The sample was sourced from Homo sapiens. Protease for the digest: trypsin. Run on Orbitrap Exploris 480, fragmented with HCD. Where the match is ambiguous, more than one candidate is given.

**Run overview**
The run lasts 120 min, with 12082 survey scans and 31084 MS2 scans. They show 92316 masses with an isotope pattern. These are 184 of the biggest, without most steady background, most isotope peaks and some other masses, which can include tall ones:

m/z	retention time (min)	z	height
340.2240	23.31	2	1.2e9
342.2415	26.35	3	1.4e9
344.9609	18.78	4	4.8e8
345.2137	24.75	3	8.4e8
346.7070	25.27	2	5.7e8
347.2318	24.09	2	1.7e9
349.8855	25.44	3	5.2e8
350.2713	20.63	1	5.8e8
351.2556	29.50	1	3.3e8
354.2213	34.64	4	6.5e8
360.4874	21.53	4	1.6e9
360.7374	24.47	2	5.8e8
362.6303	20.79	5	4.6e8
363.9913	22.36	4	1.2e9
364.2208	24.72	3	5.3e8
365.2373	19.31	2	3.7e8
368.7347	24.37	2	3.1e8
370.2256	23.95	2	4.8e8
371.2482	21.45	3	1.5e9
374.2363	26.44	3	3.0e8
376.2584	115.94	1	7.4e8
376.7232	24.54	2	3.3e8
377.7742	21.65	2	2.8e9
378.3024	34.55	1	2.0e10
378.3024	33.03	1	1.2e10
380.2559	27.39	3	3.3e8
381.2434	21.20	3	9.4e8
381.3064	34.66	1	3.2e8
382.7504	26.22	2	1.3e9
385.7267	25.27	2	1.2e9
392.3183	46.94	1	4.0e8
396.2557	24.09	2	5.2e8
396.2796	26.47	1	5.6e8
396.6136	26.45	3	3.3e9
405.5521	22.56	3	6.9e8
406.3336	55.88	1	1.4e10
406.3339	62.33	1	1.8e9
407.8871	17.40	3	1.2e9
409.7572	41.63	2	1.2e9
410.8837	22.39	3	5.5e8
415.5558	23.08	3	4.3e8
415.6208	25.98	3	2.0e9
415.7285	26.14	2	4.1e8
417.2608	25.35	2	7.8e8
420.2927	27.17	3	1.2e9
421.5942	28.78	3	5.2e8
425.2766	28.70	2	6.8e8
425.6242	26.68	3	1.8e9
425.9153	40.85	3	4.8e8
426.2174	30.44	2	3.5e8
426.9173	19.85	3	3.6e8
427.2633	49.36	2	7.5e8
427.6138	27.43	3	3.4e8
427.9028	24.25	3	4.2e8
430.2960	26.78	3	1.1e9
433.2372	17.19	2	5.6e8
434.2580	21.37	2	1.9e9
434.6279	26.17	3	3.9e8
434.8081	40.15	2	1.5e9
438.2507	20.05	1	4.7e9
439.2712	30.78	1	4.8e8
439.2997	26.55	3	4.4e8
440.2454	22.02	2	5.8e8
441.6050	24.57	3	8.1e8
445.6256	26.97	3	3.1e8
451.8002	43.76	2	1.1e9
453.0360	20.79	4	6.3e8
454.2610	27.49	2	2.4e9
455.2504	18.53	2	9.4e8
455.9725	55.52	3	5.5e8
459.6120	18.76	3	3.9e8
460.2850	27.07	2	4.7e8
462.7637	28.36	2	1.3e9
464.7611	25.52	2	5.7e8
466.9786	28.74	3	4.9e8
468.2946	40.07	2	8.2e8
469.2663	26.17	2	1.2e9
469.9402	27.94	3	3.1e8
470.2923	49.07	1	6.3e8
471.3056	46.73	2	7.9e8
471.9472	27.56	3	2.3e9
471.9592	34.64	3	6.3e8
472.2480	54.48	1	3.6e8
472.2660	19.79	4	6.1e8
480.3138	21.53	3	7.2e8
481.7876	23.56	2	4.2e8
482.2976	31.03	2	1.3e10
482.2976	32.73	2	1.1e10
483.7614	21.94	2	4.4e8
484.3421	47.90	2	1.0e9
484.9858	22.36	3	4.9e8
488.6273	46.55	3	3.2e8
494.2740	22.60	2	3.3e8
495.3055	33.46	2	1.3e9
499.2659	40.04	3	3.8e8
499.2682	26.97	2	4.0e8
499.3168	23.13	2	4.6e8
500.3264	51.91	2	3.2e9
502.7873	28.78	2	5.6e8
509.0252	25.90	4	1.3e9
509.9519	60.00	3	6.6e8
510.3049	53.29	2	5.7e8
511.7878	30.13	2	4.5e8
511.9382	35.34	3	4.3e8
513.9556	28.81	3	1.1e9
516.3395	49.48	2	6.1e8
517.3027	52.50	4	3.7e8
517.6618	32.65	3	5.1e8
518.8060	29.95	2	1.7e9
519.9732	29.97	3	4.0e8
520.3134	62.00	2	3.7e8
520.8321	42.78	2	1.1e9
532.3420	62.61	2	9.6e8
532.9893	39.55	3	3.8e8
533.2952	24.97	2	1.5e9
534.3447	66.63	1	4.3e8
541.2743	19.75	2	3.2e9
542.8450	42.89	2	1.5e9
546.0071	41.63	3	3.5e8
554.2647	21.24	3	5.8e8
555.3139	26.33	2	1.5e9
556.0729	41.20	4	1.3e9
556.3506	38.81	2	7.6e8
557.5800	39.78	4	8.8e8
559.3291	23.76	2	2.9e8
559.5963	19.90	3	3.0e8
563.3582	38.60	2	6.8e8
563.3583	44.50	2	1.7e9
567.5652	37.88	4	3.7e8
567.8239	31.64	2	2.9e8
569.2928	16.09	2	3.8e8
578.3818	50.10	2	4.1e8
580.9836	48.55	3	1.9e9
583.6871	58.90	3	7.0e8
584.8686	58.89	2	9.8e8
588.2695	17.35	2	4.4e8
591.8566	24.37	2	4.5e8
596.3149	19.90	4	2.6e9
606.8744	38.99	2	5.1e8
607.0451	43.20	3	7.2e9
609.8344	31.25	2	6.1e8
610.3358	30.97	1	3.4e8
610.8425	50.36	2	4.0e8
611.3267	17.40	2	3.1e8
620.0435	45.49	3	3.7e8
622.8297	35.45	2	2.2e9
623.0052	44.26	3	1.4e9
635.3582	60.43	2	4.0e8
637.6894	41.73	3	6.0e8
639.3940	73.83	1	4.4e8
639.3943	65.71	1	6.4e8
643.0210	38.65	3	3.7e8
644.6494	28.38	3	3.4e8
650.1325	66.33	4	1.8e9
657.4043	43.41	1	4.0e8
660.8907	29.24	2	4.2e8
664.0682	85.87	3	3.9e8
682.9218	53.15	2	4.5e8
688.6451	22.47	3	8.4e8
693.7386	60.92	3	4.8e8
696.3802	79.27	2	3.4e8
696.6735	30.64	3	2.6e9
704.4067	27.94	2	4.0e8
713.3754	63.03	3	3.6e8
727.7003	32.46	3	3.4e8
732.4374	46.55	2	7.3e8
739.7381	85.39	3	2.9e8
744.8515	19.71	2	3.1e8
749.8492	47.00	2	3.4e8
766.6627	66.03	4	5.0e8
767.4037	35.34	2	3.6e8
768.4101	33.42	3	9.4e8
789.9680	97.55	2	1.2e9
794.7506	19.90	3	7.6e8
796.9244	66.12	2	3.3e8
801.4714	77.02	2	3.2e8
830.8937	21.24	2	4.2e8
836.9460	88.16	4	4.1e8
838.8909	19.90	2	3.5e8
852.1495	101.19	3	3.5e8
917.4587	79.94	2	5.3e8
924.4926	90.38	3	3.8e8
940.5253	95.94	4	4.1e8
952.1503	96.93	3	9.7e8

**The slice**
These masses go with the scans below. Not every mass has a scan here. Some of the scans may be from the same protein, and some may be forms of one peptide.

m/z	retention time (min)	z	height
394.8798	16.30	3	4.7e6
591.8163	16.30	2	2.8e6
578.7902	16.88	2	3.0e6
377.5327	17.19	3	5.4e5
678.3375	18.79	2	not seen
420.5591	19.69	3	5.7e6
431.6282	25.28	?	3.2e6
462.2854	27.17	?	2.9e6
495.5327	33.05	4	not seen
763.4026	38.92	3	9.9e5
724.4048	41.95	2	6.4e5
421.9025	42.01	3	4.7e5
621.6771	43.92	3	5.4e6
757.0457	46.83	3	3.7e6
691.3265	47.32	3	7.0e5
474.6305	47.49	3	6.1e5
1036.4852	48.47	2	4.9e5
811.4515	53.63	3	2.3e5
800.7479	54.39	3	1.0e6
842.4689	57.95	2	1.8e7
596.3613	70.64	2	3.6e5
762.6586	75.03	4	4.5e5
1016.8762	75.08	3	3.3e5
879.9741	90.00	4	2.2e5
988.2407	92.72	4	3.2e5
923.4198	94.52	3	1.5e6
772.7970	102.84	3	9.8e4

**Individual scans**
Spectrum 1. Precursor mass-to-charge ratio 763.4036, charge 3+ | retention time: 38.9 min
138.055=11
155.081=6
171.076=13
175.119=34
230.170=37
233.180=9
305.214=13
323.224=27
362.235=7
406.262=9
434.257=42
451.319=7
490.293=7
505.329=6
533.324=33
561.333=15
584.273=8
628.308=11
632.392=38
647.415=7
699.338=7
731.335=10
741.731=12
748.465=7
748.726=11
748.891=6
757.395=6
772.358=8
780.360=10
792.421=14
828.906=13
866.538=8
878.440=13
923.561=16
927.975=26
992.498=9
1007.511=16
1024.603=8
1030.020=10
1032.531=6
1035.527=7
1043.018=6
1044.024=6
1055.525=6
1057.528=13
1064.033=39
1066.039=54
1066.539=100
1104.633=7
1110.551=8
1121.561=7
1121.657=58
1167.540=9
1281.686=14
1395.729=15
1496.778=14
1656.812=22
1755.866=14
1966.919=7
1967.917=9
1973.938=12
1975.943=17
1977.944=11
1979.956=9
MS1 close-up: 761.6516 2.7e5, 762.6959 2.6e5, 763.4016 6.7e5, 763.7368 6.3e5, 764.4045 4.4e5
Fragment assignments:
  1121.657 y8
  434.257 b1
  632.392 b3
  175.119 y1
  533.324 b2
  927.975 y14^2
  1656.812 y12
  1007.511 b6
  923.561 y6
  561.333 y8^2
  1395.729 y10
  1496.778 y11
  1755.866 y13
  1281.686 y9
  792.421 b4
  878.440 y13^2
  305.214 intact tag
  828.906 y12^2
  1167.540 b7
  406.262 a1
  866.538 y5
  1024.603 y7
  647.415 y3-NH3
  1104.633 y8-NH3
  748.465 y4-NH3
  505.329 a2
  748.891 y11^2
  757.395 parent-H2O^3
What it could be:
1. [TMTpro]-EVVC[Carbamidomethyl]TNC[Carbamidomethyl]PTGTTGK[TMTpro]R: firm
Source protein: Laminin subunit gamma-1 (LAMC1, P11047)

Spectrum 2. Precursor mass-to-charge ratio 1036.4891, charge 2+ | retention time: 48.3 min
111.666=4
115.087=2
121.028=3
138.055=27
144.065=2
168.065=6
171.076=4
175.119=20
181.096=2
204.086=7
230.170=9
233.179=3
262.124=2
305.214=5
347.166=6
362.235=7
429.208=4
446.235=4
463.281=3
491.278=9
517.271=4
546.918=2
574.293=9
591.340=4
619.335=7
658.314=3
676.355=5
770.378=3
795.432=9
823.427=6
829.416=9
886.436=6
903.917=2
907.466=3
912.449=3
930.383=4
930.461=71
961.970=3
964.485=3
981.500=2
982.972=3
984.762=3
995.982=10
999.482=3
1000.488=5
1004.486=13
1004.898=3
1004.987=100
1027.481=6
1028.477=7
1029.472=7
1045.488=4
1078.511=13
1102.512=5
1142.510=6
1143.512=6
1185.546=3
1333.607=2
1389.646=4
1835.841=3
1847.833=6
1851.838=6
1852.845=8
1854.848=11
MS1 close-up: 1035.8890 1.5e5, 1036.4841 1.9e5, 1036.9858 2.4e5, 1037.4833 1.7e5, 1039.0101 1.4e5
Fragment assignments:
  930.461 y10
  175.119 y1
  1078.511 b8-CH4SO
  1004.486 parent-CH4SO^2
  795.432 a5
  829.416 y9
  574.293 y6
  491.278 b2
  619.335 b3
  1029.472 b7 2nd isotope
  1028.477 b7 isotope
  362.235 b1
  823.427 b5
  1143.512 b8 isotope
  1027.481 b7
  347.166 y3
  1142.510 b8
  676.355 b4
  1102.512 y12
  305.214 intact tag
  446.235 y4
  429.208 y4-NH3
  517.271 y5
  1045.488 y11
  591.340 a3
  1185.546 y13-CH4SO
  912.449 y10-H2O
  463.281 a2
  999.482 a7
  658.314 y7-NH3
What it could be:
1. [TMTpro]-GEQGFM[Oxidation]GN[Deamidated]TGPTGAVGDR: firm
Source protein: Collagen alpha-2(IV) chain (COL4A2, P08572)

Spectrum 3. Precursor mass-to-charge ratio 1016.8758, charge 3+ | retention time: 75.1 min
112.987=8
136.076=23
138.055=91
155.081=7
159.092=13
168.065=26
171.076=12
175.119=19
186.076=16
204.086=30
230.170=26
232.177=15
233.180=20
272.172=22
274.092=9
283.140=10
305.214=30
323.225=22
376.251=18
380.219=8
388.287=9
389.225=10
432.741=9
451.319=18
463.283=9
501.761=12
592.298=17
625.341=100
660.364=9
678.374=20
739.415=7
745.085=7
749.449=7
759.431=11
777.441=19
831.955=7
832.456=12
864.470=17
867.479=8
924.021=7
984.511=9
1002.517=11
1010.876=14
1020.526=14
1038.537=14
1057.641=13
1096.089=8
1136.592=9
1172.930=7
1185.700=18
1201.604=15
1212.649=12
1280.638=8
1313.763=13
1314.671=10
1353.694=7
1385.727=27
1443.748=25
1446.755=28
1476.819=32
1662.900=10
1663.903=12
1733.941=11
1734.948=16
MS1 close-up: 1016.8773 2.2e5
Fragment assignments:
  625.341 y6
  1476.819 y10
  305.214 intact tag
  1385.727 b11
  136.076 imm. Y
  272.172 y2
  678.374 b4
  175.119 y1
  777.441 b5
  376.251 b1
  1185.700 y8
  864.470 b6
  1734.948 y12 isotope
  1201.604 b9
  1010.876 parent-NH3^3
  1038.537 b8
  1020.526 b8-H2O
  1313.763 y9
  159.092 imm. W
  1057.641 y7
  1663.903 y11 isotope
  832.456 y11^2 isotope
  1733.941 y12
  759.431 b5-H2O
  1662.900 y11
  283.140 int PGQ
  660.364 b4-H2O
  463.283 b2
  867.479 y12^2
  831.955 y11^2
  924.021 y13^2
  749.449 a5
  155.081 int PG
What it could be:
1. [TMTpro]-ASQSVSSSYLAWYQQK[TMTpro]PGQAPR via the M+1 peak: firm
Source protein: Immunoglobulin kappa variable 3-20 (IGKV3-20, P01619)

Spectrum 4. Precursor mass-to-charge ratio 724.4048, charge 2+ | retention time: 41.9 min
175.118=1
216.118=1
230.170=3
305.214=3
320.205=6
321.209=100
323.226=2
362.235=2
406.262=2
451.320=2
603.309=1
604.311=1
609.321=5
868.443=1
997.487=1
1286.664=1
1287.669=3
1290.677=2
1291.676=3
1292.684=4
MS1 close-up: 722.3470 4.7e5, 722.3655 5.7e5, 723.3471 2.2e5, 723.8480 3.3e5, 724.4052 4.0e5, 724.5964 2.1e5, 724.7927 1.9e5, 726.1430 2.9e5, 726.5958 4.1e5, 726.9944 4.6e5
Fragment assignments:
  305.214 intact tag
  451.320 y1
  406.262 b1
  997.487 b6
  868.443 b5
What it could be:
1. [TMTpro]-TNFSNEK[TMTpro]: good
Source protein: Acylphosphatase-2 (ACYP2, P14621)

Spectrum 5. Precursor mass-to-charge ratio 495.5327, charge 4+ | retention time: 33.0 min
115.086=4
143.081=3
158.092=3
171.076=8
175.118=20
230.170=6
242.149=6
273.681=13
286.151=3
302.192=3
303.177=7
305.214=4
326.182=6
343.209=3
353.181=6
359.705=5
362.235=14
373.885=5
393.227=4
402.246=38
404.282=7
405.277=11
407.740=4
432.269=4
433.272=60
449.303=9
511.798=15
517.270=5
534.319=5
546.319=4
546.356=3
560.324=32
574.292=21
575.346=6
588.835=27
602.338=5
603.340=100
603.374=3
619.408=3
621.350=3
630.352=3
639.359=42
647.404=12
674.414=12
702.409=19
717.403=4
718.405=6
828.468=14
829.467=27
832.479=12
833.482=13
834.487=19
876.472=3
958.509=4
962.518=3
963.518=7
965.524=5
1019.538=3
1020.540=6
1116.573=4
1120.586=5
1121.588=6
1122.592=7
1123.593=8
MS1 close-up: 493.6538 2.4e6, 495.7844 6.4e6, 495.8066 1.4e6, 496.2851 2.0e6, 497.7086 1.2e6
Fragment assignments:
  603.340 b4
  433.272 b2
  639.359 y10^2
  402.246 y4
  560.324 y8^2
  588.835 y9^2
  574.292 y6
  175.118 y1
  702.409 b5
  362.235 b1
  674.414 a5
  405.277 a2
  171.076 int P[Oxidation]G
  303.177 y3
  575.346 a4
  718.405 int P[Oxidation]K[TMTpro]GD
  373.885 y8^3
  517.270 y5
  546.319 b3
  717.403 y12^2
  305.214 intact tag
  143.081 int P[Oxidation]G-CO
  158.092 y1-NH3
  546.356 int P[Oxidation]K[TMTpro]
  630.352 y10-H2O^2
  286.151 y3-NH3
  603.374 int GP[Oxidation]K[TMTpro]
What it could be:
1. [TMTpro]-GAP[Oxidation]GVTGP[Oxidation]K[TMTpro]GDVGAR: fair
Source protein: Collagen alpha-2(IV) chain (COL4A2, P08572), if the peptide is right

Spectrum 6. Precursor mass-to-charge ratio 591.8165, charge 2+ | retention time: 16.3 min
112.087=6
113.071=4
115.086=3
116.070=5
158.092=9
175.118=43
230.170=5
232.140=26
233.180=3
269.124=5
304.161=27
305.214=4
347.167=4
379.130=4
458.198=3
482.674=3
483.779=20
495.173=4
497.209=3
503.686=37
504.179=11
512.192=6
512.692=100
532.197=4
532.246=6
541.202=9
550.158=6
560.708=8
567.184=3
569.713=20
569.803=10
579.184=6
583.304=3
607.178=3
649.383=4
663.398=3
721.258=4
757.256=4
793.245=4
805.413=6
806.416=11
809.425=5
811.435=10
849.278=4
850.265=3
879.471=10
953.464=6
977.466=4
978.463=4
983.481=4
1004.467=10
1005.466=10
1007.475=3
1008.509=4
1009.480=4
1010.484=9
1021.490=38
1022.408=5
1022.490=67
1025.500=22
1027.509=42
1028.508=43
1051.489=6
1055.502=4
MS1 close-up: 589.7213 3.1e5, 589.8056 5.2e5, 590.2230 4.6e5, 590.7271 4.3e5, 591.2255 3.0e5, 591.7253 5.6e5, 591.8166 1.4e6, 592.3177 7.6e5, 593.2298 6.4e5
Fragment assignments:
  175.118 y1
  304.161 y2
  483.779 y5^2
  879.471 b5
  158.092 y1-NH3
  112.087 imm. R-NH3
  649.383 b3
  1008.509 b6
  305.214 intact tag
  583.304 parent-NH3^2
What it could be:
1. TDK[TMTpro]TEER: good
Source protein: Tensin-3 (TNS3, Q68CZ2)

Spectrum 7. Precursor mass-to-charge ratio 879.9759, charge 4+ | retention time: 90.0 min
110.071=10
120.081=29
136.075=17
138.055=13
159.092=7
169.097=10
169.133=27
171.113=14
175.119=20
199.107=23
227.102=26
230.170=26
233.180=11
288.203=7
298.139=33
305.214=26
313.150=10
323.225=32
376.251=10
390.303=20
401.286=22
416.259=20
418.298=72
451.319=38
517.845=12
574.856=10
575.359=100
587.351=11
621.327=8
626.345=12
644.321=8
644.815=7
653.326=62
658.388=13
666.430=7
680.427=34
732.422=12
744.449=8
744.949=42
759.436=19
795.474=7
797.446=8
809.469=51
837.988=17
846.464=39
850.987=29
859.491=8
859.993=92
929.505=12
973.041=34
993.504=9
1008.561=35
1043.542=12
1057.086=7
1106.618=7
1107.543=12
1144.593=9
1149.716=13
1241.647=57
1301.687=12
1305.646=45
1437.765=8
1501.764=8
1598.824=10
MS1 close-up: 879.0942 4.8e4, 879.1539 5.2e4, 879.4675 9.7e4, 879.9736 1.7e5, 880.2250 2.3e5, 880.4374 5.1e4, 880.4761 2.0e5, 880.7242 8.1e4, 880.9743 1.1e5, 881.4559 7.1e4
Fragment assignments:
  575.359 b5^2
  859.993 b10^2
  418.298 b1
  653.326 y12^2
  1241.647 y12-CH4SO
  809.469 b9^2
  1305.646 y12
  744.949 b8^2
  846.464 y8
  1008.561 b13^2
  680.427 b7^2
  973.041 b12^2
  298.139 int PEA
  850.987 b10-H2O^2
  227.102 int PE
  305.214 intact tag
  199.107 int TP
  401.286 y3
  175.119 y1
  390.303 a1
  759.436 y7
  171.113 int TP-CO
  1149.716 b5
  658.388 y6
  732.422 int PSK[TMTpro]D
  929.505 y9-CH4SO
  1107.543 y10
  517.845 b4^2
  1043.542 y10-CH4SO
  587.351 y5
  169.097 int AP
  313.150 int PTN
  1144.593 y11-CH4SO
  993.504 y9
  1501.764 y14
  1437.765 y14-CH4SO
  644.321 y12-H2O^2
  621.327 y12-CH4SO^2
  288.203 y2
  1106.618 b15^2
  1057.086 b14^2
  644.815 y12-NH3^2
What it could be:
1. [TMTpro]-IPSK[TMTpro]DPLEETPEAPVPTNM[Oxidation]STAADLLR: firm
Source protein: Tensin-2 (TNS2, Q63HR2)

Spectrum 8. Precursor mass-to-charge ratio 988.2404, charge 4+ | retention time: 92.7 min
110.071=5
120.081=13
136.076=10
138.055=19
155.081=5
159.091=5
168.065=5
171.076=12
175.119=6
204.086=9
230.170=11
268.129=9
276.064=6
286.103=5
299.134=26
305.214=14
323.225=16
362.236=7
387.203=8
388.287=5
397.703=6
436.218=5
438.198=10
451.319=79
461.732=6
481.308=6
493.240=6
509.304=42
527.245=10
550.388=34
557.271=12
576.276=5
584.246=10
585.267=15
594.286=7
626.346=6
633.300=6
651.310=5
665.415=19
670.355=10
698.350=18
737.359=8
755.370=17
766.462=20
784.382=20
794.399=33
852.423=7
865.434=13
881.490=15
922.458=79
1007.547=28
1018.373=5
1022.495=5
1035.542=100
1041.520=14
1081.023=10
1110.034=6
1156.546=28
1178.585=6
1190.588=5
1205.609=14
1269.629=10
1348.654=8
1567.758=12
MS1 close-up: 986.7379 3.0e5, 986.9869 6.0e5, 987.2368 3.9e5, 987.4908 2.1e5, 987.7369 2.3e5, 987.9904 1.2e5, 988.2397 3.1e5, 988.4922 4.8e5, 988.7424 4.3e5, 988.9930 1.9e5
Fragment assignments:
  1035.542 b8
  451.319 y1
  922.458 b7
  509.304 b2
  550.388 y2
  794.399 b5
  1007.547 a8
  1156.546 y7
  299.134 int P[Oxidation]GQ
  784.382 y11^2
  766.462 y4
  665.415 y3
  881.490 y5
  585.267 int P[Oxidation]GPP[Oxidation]GF
  1205.609 b10
  305.214 intact tag
  1041.520 y6
  120.081 imm. F
  865.434 b6
  171.076 int P[Oxidation]G
  1567.758 y11
  1081.023 y18^2
  1269.629 y8
  438.198 int P[Oxidation]GPP[Oxidation]G
  527.245 int P[Oxidation]GQID
  268.129 int P[Oxidation]GP
  362.236 b1
  481.308 a2
  276.064 int DC[Carbamidomethyl]
  493.240 int PP[Oxidation]GPAG
  286.103 int P[Oxidation]GD
  436.218 int PP[Oxidation]GPA
  155.081 int GP
What it could be:
1. [TMTpro]-GFP[Oxidation]GDAGLP[Oxidation]GPP[Oxidation]GFLGPP[Oxidation]GPAGTP[Oxidation]GQIDC[Carbamidomethyl]DTDVK[TMTpro]: tentative
Source protein: Collagen alpha-2(IV) chain (COL4A2, P08572), if the peptide is right

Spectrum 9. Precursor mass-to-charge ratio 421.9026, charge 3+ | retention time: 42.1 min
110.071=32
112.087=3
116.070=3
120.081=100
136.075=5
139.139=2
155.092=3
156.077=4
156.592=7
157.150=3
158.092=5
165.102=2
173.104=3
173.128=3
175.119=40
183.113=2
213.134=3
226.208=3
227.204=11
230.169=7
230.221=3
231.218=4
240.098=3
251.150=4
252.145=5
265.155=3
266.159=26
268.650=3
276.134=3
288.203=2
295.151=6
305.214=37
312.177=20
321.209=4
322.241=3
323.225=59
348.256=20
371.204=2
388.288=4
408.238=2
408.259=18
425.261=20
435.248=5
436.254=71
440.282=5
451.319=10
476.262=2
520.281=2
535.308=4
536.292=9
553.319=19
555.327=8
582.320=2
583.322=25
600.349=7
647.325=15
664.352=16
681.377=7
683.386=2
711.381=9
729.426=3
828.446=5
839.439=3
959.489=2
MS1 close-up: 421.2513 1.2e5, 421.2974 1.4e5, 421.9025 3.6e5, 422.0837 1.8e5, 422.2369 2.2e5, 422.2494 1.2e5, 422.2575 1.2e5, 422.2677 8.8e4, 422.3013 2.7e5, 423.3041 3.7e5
Fragment assignments:
  120.081 imm. F
  436.254 b1
  175.119 y1
  305.214 intact tag
  110.071 imm. H
  583.322 b2
  425.261 y3
  312.177 y2
  553.319 y4
  408.259 a1
  664.352 y5-NH3
  711.381 b3
  536.292 y4-NH3
  555.327 a2
  681.377 y5
  156.592 y2^2
  295.151 y2-NH3
  158.092 y1-NH3
  828.446 y6
  251.150 int IH
  535.308 y4-H2O
  276.134 int FQ
  112.087 imm. R-NH3
  839.439 b4
  213.134 y3^2
  268.650 y4-NH3^2
  683.386 a3
  408.238 y3-NH3
What it could be:
1. [TMTpro]-MFQQIHR: firm
Source protein: Vinexin (SORBS3, O60504)

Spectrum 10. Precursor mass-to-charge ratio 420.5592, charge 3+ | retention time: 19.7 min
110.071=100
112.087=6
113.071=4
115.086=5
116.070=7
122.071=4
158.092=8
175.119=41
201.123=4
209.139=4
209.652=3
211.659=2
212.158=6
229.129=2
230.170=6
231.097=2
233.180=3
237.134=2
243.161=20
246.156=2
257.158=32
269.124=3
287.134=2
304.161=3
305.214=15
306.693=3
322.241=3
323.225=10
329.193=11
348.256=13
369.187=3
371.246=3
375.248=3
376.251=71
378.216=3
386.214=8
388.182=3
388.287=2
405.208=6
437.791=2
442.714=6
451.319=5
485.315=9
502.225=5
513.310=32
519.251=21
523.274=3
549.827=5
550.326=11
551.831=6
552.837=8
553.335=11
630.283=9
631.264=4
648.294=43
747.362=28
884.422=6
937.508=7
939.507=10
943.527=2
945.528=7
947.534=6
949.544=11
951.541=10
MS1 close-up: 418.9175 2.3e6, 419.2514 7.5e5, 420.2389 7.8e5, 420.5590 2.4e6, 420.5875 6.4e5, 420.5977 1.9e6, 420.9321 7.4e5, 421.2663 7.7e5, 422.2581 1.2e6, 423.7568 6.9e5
Fragment assignments:
  110.071 imm. H
  376.251 b1
  648.294 y5
  175.119 y1
  257.158 b2^2
  513.310 b2
  747.362 y6
  519.251 y4
  305.214 intact tag
  348.256 a1
  630.283 y5-H2O
  485.315 a2
  158.092 y1-NH3
  884.422 y7
  112.087 imm. R-NH3
  405.208 y3
  442.714 y7^2
  502.225 y4-NH3
  209.139 int HV-CO
  631.264 y5-NH3
  306.693 b3^2
  304.161 y2
  388.182 y3-NH3
  237.134 int HV
  287.134 y2-NH3
  231.097 int TE
What it could be:
1. [TMTpro]-AHVENTER: firm
Source protein: Laminin subunit gamma-1 (LAMC1, P11047)

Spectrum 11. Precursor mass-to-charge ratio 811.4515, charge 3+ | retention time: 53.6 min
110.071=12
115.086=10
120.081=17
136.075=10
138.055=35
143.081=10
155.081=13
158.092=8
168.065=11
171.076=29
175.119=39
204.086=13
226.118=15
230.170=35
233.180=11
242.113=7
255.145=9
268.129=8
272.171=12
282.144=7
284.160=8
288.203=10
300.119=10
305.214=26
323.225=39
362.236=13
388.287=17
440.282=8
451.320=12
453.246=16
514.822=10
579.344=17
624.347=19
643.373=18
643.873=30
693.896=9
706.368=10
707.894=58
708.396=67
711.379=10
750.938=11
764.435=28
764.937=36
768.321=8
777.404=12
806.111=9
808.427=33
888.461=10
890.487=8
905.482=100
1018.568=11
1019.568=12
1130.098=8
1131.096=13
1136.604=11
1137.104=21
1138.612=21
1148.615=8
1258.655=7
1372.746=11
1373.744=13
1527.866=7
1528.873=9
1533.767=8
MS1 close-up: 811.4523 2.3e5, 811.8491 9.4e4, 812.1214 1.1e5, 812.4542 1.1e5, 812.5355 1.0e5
Fragment assignments:
  905.482 y9
  708.396 b6^2 isotope
  707.894 b6^2
  175.119 y1
  764.937 b7^2 isotope
  808.427 y8
  764.435 b7^2
  305.214 intact tag
  624.347 y6
  643.373 b5^2
  579.344 b4^2
  453.246 y9^2
  272.171 y2
  1019.568 y10 isotope
  1018.568 y10
  888.461 y9-NH3
  514.822 b3^2
  711.379 y7
  136.075 imm. Y
  255.145 y2-NH3
  1528.873 b7 isotope
  158.092 y1-NH3
  1527.866 b7
  282.144 int PPS
What it could be:
1. [TMTpro]-K[TMTpro]YQEQELPPSPPSAPR: firm
Source protein: Ras-related protein R-Ras (RRAS, P10301)

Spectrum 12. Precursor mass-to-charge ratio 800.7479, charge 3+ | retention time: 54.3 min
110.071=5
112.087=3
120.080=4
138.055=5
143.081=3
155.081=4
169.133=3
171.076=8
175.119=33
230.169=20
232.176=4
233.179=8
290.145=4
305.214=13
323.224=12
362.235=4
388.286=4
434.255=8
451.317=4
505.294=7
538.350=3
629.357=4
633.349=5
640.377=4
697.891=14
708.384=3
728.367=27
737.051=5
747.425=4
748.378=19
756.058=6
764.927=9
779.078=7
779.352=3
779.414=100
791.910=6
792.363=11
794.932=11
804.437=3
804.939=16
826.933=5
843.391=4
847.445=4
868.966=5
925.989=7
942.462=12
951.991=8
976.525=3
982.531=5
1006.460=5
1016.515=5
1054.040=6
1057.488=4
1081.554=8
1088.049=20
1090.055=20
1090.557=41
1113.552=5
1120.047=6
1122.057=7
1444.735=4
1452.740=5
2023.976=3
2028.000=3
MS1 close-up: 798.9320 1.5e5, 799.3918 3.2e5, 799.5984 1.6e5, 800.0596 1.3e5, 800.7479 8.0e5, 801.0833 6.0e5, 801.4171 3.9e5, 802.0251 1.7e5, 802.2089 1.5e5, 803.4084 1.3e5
Fragment assignments:
  779.414 parent-CH4SO^3
  175.119 y1
  728.367 y6-CH4SO
  748.378 b4
  804.939 b9^2
  697.891 b7^2
  305.214 intact tag
  942.462 y8-CH4SO
  792.363 y6
  794.932 y11-CH4SO^2
  434.255 b1
  505.294 b2
  925.989 b11^2
  826.933 y11^2
  982.531 b12^2
  868.966 b10^2
  1006.460 y8
  633.349 b3
  1113.552 b14^2
  1057.488 y9-CH4SO
  640.377 b6^2
  843.391 y7-CH4SO
  847.445 b5
  747.425 b8^2
  290.145 y2
  112.087 imm. R-NH3
What it could be:
1. [TMTpro]-EAQDVK[TMTpro]DVDQNLM[Oxidation]DR: firm
Source protein: Laminin subunit gamma-1 (LAMC1, P11047)

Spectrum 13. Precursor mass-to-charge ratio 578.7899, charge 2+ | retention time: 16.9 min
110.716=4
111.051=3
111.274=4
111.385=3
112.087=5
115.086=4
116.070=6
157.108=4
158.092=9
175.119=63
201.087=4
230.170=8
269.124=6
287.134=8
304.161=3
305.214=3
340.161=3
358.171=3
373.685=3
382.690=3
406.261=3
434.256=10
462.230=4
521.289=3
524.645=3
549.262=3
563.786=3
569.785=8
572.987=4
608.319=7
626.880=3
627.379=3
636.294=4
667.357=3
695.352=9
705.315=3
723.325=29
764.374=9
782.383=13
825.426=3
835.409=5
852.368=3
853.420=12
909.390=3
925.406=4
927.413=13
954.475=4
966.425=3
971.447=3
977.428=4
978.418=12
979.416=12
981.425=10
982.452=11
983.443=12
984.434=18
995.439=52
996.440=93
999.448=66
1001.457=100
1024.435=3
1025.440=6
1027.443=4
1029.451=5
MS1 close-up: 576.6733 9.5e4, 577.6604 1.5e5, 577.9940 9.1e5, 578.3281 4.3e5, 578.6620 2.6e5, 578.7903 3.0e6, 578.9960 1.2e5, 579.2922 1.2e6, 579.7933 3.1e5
Fragment assignments:
  175.119 y1
  723.325 y7
  782.383 b5
  853.420 b6
  434.256 b1
  158.092 y1-NH3
  695.352 b4
  764.374 b5-H2O
  569.785 parent-H2O^2
  287.134 y2-NH3
  608.319 b3
  112.087 imm. R-NH3
  835.409 b6-H2O
  462.230 y4
  157.108 y1-H2O
  636.294 y6
  521.289 b2
  406.261 a1
  358.171 y3-NH3
  305.214 intact tag
  705.315 y7-H2O
  825.426 a6
  304.161 y2
  667.357 a4
  549.262 y5
What it could be:
1. [TMTpro]-ESSSSAER: firm
Source protein: Tensin-3 (TNS3, Q68CZ2)

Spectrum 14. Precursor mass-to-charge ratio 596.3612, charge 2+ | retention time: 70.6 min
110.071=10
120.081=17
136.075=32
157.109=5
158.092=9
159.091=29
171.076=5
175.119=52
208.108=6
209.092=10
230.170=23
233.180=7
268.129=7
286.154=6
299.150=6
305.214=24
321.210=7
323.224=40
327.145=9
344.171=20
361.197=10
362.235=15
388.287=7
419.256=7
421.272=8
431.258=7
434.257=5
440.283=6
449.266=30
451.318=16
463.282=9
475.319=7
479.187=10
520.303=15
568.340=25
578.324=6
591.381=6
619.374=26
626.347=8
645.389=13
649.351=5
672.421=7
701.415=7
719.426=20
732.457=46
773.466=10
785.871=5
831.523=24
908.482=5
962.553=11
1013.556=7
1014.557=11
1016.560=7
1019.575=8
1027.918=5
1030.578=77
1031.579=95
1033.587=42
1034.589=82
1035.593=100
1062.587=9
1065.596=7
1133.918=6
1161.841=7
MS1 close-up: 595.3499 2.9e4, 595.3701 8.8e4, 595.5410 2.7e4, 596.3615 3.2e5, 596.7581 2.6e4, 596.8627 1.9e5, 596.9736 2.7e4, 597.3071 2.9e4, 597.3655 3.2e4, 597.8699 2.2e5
Fragment assignments:
  175.119 y1
  732.457 b4
  159.091 imm. W
  619.374 b3
  305.214 intact tag
  831.523 b5
  344.171 y2-NH3
  520.303 b2
  361.197 y2
  773.466 y6
  158.092 y1-NH3
  672.421 y5
  419.256 b1
  591.381 a3
  157.109 y1-H2O
What it could be:
1. [TMTpro]-NTVLVWR: firm
Source protein: Platelet-derived growth factor C (PDGFC, Q9NRA1)

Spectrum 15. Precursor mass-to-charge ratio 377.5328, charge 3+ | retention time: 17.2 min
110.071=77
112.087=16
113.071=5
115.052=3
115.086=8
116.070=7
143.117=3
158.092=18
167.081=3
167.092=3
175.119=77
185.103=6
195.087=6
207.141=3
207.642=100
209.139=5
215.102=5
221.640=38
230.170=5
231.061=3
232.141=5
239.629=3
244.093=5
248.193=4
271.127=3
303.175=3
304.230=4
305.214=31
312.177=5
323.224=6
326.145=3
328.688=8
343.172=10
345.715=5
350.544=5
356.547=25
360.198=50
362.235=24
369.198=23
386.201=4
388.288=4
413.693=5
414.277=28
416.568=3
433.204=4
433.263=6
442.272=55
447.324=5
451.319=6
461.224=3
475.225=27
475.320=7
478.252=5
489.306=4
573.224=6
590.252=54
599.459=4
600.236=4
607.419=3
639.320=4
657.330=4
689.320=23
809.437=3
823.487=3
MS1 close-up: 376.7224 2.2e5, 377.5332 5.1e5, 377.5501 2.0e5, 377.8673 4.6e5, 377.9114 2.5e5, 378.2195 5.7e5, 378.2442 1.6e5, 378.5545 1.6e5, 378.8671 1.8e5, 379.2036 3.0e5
Fragment assignments:
  110.071 imm. H
  175.119 y1
  442.272 b1
  590.252 y5
  360.198 y3
  221.640 b1^2
  305.214 intact tag
  414.277 a1
  475.225 y4
  689.320 y6
  158.092 y1-NH3
  112.087 imm. R-NH3
  343.172 y3-NH3
  328.688 b3^2
  573.224 y5-NH3
  232.141 y2
  215.102 int VD
  244.093 int DQ
  386.201 b4^2
  231.061 int DD
What it could be:
1. [TMTpro]-HVDDQGR: firm
Source protein: Rho GTPase-activating protein 12 (ARHGAP12, Q8IWW6)

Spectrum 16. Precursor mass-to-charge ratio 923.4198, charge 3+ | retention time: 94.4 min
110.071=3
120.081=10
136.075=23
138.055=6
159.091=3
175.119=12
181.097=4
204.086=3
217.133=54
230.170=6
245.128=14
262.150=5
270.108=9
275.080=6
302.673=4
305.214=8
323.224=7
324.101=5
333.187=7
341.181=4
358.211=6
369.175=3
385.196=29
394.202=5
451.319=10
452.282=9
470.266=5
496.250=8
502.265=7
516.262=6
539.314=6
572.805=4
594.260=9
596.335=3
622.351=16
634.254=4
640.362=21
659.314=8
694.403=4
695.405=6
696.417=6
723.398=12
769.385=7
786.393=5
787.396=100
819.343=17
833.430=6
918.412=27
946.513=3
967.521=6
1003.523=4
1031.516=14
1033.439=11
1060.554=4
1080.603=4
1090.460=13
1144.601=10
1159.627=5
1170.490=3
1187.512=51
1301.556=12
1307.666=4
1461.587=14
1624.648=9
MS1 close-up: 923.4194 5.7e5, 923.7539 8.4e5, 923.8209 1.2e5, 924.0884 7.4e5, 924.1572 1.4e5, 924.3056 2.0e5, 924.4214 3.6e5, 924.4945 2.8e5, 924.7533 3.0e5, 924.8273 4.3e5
Fragment assignments:
  787.396 b4
  217.133 int PF-CO
  1187.512 y10
  918.412 y7
  136.075 imm. Y
  640.362 b3
  819.343 y6
  622.351 b3-H2O
  1031.516 b6
  1461.587 y12
  245.128 int PF
  1090.460 y9
  723.398 b4-CH4SO
  1301.556 y11
  175.119 y1
  1033.439 y8
  120.081 imm. F
  1144.601 b7
  594.260 y10^2
  1624.648 y13
  452.282 b1
  270.108 int PGD
  659.314 y5
  496.250 y4
  305.214 intact tag
  333.187 y3
  769.385 b4-H2O
  967.521 b6-CH4SO
  358.211 int PFL
  275.080 int C[Carbamidomethyl]N
  539.314 b2
  262.150 y2
  324.101 int YC[Carbamidomethyl]
  1080.603 b7-CH4SO
  1003.523 a6
  1307.666 b8
  1170.490 y10-NH3
  369.175 int PGDV
What it could be:
1. [TMTpro]-FSTM[Oxidation]PFLYC[Carbamidomethyl]NPGDVC[Carbamidomethyl]YYASR: firm
Source protein: Collagen alpha-2(IV) chain (COL4A2, P08572)

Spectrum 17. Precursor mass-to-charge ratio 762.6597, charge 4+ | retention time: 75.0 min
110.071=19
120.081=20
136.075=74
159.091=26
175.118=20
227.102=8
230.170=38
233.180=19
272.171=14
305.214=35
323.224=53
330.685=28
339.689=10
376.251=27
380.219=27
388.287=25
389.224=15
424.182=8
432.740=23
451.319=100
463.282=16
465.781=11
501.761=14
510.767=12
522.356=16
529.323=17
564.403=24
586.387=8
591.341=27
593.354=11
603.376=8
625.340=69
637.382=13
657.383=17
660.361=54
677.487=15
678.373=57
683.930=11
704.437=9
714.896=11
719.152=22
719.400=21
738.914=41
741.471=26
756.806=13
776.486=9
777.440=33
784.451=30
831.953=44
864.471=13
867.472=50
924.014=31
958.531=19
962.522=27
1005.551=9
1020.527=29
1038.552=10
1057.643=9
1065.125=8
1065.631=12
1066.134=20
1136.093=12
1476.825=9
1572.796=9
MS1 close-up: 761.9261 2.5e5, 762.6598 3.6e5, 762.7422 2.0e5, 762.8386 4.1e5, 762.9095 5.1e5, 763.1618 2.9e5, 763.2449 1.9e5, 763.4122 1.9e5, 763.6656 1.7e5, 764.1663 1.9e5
Fragment assignments:
  136.075 imm. Y
  625.340 y6
  678.373 b4
  660.361 b4-H2O
  867.472 y12^2
  831.953 y11^2
  738.914 y10^2
  305.214 intact tag
  777.440 b5
  924.014 y13^2
  1020.527 b8-H2O
  376.251 b1
  591.341 b3
  159.091 imm. W
  175.118 y1
  657.383 y9^2
  529.323 y7^2
  463.282 b2
  272.171 y2
  864.471 b6
  1136.093 y17^2
  593.354 y8^2
  1005.551 y14^2
  1476.825 y10
  1057.643 y7
What it could be:
1. [TMTpro]-ASQSVSSSYLAWYQQK[TMTpro]PGQAPR: firm
Source protein: Immunoglobulin kappa variable 3-20 (IGKV3-20, P01619)

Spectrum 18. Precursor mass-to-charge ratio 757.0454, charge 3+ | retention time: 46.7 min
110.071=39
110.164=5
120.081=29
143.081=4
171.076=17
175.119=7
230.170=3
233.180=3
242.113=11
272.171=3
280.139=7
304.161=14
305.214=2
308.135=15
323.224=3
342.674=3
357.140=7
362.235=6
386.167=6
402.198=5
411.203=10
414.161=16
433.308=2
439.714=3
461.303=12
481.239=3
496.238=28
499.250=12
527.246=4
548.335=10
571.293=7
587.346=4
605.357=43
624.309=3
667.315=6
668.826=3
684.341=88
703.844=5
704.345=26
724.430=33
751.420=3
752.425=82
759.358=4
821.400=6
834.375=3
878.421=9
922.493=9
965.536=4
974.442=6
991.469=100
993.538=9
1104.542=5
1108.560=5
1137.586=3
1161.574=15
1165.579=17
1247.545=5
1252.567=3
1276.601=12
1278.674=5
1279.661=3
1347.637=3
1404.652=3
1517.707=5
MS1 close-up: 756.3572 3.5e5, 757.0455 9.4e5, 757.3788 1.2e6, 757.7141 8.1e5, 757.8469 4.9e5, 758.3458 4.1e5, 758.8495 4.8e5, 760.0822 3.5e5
Fragment assignments:
  991.469 y10
  684.341 y7
  752.425 b5
  605.357 b4
  110.071 imm. H
  724.430 a5
  120.081 imm. F
  496.238 y10^2
  1165.579 b10
  171.076 int P[Oxidation]G
  414.161 int P[Oxidation]GADG
  308.135 int P[Oxidation]GH
  1161.574 y12
  1276.601 y13
  461.303 b2
  242.113 int P[Oxidation]GA
  411.203 y8^2
  548.335 b3
  922.493 b7
  993.538 b8
  878.421 y9
  357.140 int P[Oxidation]GAD
  175.119 y1
  571.293 y6
  667.315 y7-NH3
  821.400 y8
  974.442 y10-NH3
  362.235 b1
  1517.707 y16
  1108.560 b9
  1278.674 b11
  759.358 y16^2
  143.081 int P[Oxidation]G-CO
  965.536 a8
  527.246 int P[Oxidation]GADGI
  587.346 b4-H2O
  1404.652 y15
  272.171 y2
  1137.586 a10
  342.674 y7^2
  1347.637 y14
  439.714 y9^2
  305.214 intact tag
  433.308 a2
What it could be:
1. [TMTpro]-GVSGFP[Oxidation]GADGIP[Oxidation]GHP[Oxidation]GQGGPR: good
Source protein: Collagen alpha-2(IV) chain (COL4A2, P08572)

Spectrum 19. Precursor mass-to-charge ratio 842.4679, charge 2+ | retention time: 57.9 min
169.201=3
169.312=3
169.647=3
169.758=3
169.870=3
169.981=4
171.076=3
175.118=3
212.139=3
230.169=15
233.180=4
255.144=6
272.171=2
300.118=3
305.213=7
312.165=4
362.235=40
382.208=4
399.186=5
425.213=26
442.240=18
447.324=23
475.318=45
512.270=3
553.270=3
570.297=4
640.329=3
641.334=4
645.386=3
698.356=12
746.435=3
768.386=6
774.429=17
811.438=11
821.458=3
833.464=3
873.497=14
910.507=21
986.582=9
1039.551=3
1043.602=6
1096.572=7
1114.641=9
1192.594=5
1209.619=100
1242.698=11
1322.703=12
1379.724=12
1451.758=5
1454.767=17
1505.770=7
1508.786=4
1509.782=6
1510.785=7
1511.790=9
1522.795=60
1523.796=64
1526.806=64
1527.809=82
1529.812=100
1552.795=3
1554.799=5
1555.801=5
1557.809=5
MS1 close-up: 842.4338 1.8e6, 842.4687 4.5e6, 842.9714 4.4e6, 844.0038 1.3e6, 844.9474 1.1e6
Fragment assignments:
  1209.619 y12
  475.318 b2
  362.235 b1
  425.213 y4-NH3
  447.324 a2
  910.507 y9
  442.240 y4
  774.429 b5
  873.497 b6
  698.356 y7
  1322.703 y13
  1242.698 b10
  811.438 y8
  986.582 b7
  1114.641 b9
  1096.572 y11
  305.213 intact tag
  255.144 y2-NH3
  1043.602 b8
  1192.594 y12-NH3
  399.186 int P[Oxidation]GEV
  570.297 y5
  641.334 y6
  312.165 y3-NH3
  833.464 parent-H2O^2
  1039.551 y10
  300.118 int P[Oxidation]GE
  175.118 y1
  553.270 y5-NH3
  171.076 int P[Oxidation]G
  512.270 int P[Oxidation]GEVL
  645.386 b4
  746.435 a5
  272.171 y2
What it could be:
1. [TMTpro]-GLP[Oxidation]GEVLGAQP[Oxidation]GPR: fair
Source protein: Collagen alpha-2(IV) chain (COL4A2, P08572), if the peptide is right

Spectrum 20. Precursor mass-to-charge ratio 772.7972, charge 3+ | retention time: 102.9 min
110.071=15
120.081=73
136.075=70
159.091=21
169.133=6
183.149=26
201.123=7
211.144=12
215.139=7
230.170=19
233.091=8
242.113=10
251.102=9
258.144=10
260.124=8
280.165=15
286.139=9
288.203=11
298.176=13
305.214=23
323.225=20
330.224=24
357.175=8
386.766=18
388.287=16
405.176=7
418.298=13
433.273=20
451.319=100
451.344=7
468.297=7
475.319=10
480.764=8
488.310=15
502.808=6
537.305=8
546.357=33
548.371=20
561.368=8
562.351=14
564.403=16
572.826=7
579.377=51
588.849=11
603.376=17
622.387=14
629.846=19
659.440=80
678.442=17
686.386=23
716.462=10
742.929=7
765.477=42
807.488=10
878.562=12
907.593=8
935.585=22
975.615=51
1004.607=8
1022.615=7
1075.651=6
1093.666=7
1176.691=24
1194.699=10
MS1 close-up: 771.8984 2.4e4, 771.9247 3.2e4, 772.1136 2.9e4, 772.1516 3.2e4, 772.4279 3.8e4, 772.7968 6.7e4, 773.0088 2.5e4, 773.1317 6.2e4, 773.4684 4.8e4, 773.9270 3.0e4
Fragment assignments:
  451.319 y1
  659.440 b3
  120.081 imm. F
  136.075 imm. Y
  579.377 y2
  975.615 y6
  765.477 y4
  546.357 b2
  183.149 int PL-CO
  1176.691 b8-H2O
  305.214 intact tag
  935.585 b5
  433.273 b1
  678.442 y3
  280.165 int PLS-H2O
  488.310 y6^2
  562.351 y2-NH3
  298.176 int PLS
  878.562 y5
  211.144 int PL
  1194.699 b8
  242.113 int SAT-H2O
  251.102 int YS
  561.368 y2-H2O
  1004.607 b6-H2O
  233.091 int YS-H2O
  907.593 a5
  260.124 int SAT
  201.123 int LS
  1022.615 b6
  1075.651 b7-H2O
What it could be:
1. [TMTpro]-QILLYSATFPLSVQK[TMTpro]: firm
Source protein: Probable ATP-dependent RNA helicase DDX6 (DDX6, P26196)

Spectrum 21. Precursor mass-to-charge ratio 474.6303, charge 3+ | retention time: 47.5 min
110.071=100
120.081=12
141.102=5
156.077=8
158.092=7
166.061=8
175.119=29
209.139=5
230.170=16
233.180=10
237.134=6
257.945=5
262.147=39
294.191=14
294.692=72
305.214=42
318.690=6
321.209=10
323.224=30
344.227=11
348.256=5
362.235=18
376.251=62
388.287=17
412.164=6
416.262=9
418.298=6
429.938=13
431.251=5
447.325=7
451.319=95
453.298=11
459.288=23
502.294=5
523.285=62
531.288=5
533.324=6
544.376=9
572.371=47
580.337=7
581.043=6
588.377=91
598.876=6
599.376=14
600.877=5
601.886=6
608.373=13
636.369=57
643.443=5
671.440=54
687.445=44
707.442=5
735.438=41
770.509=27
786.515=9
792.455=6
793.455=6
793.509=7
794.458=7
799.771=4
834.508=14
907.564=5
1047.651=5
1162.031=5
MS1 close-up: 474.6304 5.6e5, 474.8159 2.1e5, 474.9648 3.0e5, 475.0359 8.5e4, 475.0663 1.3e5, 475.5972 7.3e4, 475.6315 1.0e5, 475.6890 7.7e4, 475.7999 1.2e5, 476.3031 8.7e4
Fragment assignments:
  110.071 imm. H
  451.319 y1
  588.377 y2
  294.692 y2^2
  523.285 b2
  376.251 b1
  636.369 b3
  671.440 b4-CH4SO
  572.371 b3-CH4SO
  687.445 y3
  305.214 intact tag
  735.438 b4
  770.509 b5-CH4SO
  459.288 b2-CH4SO
  834.508 b5
  608.373 a3
  344.227 y3^2
  453.298 parent-CH4SO^3
  786.515 y4
  237.134 int VH
  348.256 a1
  907.564 b6-CH4SO
  209.139 int VH-CO
  707.442 a4
What it could be:
1. [TMTpro]-AM[Oxidation]LVVHK[TMTpro]: firm
Source protein: UDP-GlcNAc:betaGal beta-1,3-N-acetylglucosaminyltransferase 7 (B3GNT7, Q8NFL0)

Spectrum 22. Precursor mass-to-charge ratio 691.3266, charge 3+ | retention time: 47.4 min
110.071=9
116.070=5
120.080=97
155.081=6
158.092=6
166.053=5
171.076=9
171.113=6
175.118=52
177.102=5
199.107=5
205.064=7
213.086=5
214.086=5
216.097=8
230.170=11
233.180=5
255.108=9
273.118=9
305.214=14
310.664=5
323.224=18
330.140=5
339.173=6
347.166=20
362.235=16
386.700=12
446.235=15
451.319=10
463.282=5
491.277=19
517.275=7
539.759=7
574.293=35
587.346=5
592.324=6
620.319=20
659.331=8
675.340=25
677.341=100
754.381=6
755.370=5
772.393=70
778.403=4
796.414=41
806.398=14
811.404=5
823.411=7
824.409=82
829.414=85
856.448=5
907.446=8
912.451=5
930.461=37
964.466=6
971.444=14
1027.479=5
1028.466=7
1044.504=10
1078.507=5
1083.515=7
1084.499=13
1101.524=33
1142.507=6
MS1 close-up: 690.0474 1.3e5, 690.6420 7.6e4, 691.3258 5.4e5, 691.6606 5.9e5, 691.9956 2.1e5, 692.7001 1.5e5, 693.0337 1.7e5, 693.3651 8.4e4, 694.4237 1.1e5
The same neutral mass as scan 2, in a different charge state. A modification may sit on another residue here, which would move the fragments between the two sites. Recurring here: scan 2's b8, y1, y3, y4, y5, y6, y9 and y10.
Fragment assignments:
  677.341 b4
  120.080 imm. F
  829.414 y9
  824.409 b5
  772.393 y8
  175.118 y1
  796.414 a5
  930.461 y10
  574.293 y6
  1101.524 y12
  675.340 y7
  347.166 y3
  620.319 b3
  491.277 b2
  362.235 b1
  446.235 y4
  806.398 b5-H2O
  305.214 intact tag
  971.444 b6
  1084.499 y12-NH3
  386.700 y8^2
  1044.504 y11
  273.118 y2-NH3
  659.331 b4-H2O
  216.097 int NT
  907.446 b6-CH4SO
  1028.466 b7
  1083.515 y12-H2O
  517.275 y5
  205.064 int M[Oxidation]G
  155.081 int GP
  171.113 int AV
  158.092 y1-NH3
  592.324 a3
  1142.507 b8
  964.466 b7-CH4SO
  754.381 y8-H2O
  912.451 y10-H2O
  330.140 y3-NH3
  199.107 int PT
  463.282 a2
  1027.479 y11-NH3
  1078.507 b8-CH4SO
  811.404 y9-H2O
  755.370 y8-NH3
What it could be:
1. [TMTpro]-GEQ[Deamidated]GFM[Oxidation]GNTGPTGAVGDR: firm
Source protein: Collagen alpha-2(IV) chain (COL4A2, P08572)

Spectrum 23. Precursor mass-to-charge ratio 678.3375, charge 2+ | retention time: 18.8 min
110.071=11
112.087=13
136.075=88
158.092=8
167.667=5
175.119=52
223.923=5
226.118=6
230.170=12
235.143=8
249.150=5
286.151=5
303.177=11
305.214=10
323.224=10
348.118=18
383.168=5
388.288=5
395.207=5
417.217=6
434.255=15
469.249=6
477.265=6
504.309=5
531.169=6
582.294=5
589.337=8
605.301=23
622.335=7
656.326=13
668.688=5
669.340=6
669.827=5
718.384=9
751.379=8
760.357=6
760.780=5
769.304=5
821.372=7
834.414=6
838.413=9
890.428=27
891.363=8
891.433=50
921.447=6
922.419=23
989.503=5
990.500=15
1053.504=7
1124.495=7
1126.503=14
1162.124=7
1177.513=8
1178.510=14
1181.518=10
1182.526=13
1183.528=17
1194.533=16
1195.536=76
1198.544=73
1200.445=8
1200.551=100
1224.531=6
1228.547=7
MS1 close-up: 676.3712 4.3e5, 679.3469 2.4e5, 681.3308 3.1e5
Fragment assignments:
  175.119 y1
  605.301 y5
  922.419 y8
  434.255 b1
  112.087 imm. R-NH3
  303.177 y2
  305.214 intact tag
  838.413 b5
  158.092 y1-NH3
  751.379 b4
  821.372 y7
  1053.504 b7
  622.335 b3
  921.447 b6-H2O
  669.340 parent-H2O^2
  417.217 y3
  669.827 parent-NH3^2
  286.151 y2-NH3
What it could be:
1. [TMTpro]-Q[Deamidated]TSESTNQR: firm
Source protein: Transmembrane emp24 domain-containing protein 9 (TMED9, Q9BVK6)

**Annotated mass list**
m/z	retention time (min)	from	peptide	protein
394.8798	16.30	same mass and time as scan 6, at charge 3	TDK[TMTpro]TEER	TNS3
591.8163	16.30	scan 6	TDK[TMTpro]TEER	TNS3
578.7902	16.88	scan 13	[TMTpro]-ESSSSAER	TNS3
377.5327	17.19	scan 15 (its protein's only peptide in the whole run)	[TMTpro]-HVDDQGR	ARHGAP12 (rests on one peptide)
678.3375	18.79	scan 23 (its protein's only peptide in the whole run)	[TMTpro]-Q[Deamidated]TSESTNQR	TMED9 (rests on one peptide)
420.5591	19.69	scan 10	[TMTpro]-AHVENTER	LAMC1
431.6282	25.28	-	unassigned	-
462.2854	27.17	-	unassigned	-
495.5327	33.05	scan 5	[TMTpro]-GAP[Oxidation]GVTGP[Oxidation]K[TMTpro]GDVGAR (uncertain)	COL4A2, if the peptide is right
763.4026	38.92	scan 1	[TMTpro]-EVVC[Carbamidomethyl]TNC[Carbamidomethyl]PTGTTGK[TMTpro]R	LAMC1
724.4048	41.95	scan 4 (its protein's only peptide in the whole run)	[TMTpro]-TNFSNEK[TMTpro]	ACYP2 (rests on one peptide)
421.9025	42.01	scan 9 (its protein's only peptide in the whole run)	[TMTpro]-MFQQIHR	SORBS3 (rests on one peptide)
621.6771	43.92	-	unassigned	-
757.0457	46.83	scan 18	[TMTpro]-GVSGFP[Oxidation]GADGIP[Oxidation]GHP[Oxidation]GQGGPR	COL4A2
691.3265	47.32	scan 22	[TMTpro]-GEQ[Deamidated]GFM[Oxidation]GNTGPTGAVGDR	COL4A2
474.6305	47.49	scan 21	[TMTpro]-AM[Oxidation]LVVHK[TMTpro]	B3GNT7
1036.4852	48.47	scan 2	[TMTpro]-GEQGFM[Oxidation]GN[Deamidated]TGPTGAVGDR	COL4A2
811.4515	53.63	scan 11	[TMTpro]-K[TMTpro]YQEQELPPSPPSAPR	RRAS
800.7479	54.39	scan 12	[TMTpro]-EAQDVK[TMTpro]DVDQNLM[Oxidation]DR	LAMC1
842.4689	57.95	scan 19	[TMTpro]-GLP[Oxidation]GEVLGAQP[Oxidation]GPR (uncertain)	COL4A2, if the peptide is right
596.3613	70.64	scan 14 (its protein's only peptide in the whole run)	[TMTpro]-NTVLVWR	PDGFC (rests on one peptide)
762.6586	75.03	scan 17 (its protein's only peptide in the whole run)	[TMTpro]-ASQSVSSSYLAWYQQK[TMTpro]PGQAPR	IGKV3-20 (rests on one peptide)
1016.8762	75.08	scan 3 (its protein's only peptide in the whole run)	[TMTpro]-ASQSVSSSYLAWYQQK[TMTpro]PGQAPR via the M+1 peak	IGKV3-20 (rests on one peptide)
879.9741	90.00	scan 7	[TMTpro]-IPSK[TMTpro]DPLEETPEAPVPTNM[Oxidation]STAADLLR	TNS2
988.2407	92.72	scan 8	[TMTpro]-GFP[Oxidation]GDAGLP[Oxidation]GPP[Oxidation]GFLGPP[Oxidation]GPAGTP[Oxidation]GQIDC[Carbamidomethyl]DTDVK[TMTpro] (uncertain)	COL4A2, if the peptide is right
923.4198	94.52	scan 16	[TMTpro]-FSTM[Oxidation]PFLYC[Carbamidomethyl]NPGDVC[Carbamidomethyl]YYASR	COL4A2
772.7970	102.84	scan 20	[TMTpro]-QILLYSATFPLSVQK[TMTpro]	DDX6

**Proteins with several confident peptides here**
- Scans 1, 10 and 12: 3 peptides of Laminin subunit gamma-1 (LAMC1, P11047). These scans cover residues 789-803, 1088-1102 and 1136-1143 of its 1609 residues.
- Scans 2, 16, 18 and 22: 3 peptides of Collagen alpha-2(IV) chain (COL4A2, P08572). These scans cover residues 109-129, 1350-1367 and 1541-1560 of its 1712 residues. Scans 5, 8 and 19 may belong here too.
- Scans 6 and 13: 2 peptides of Tensin-3 (TNS3, Q68CZ2). These scans cover residues 402-408 and 940-947 of its 1445 residues.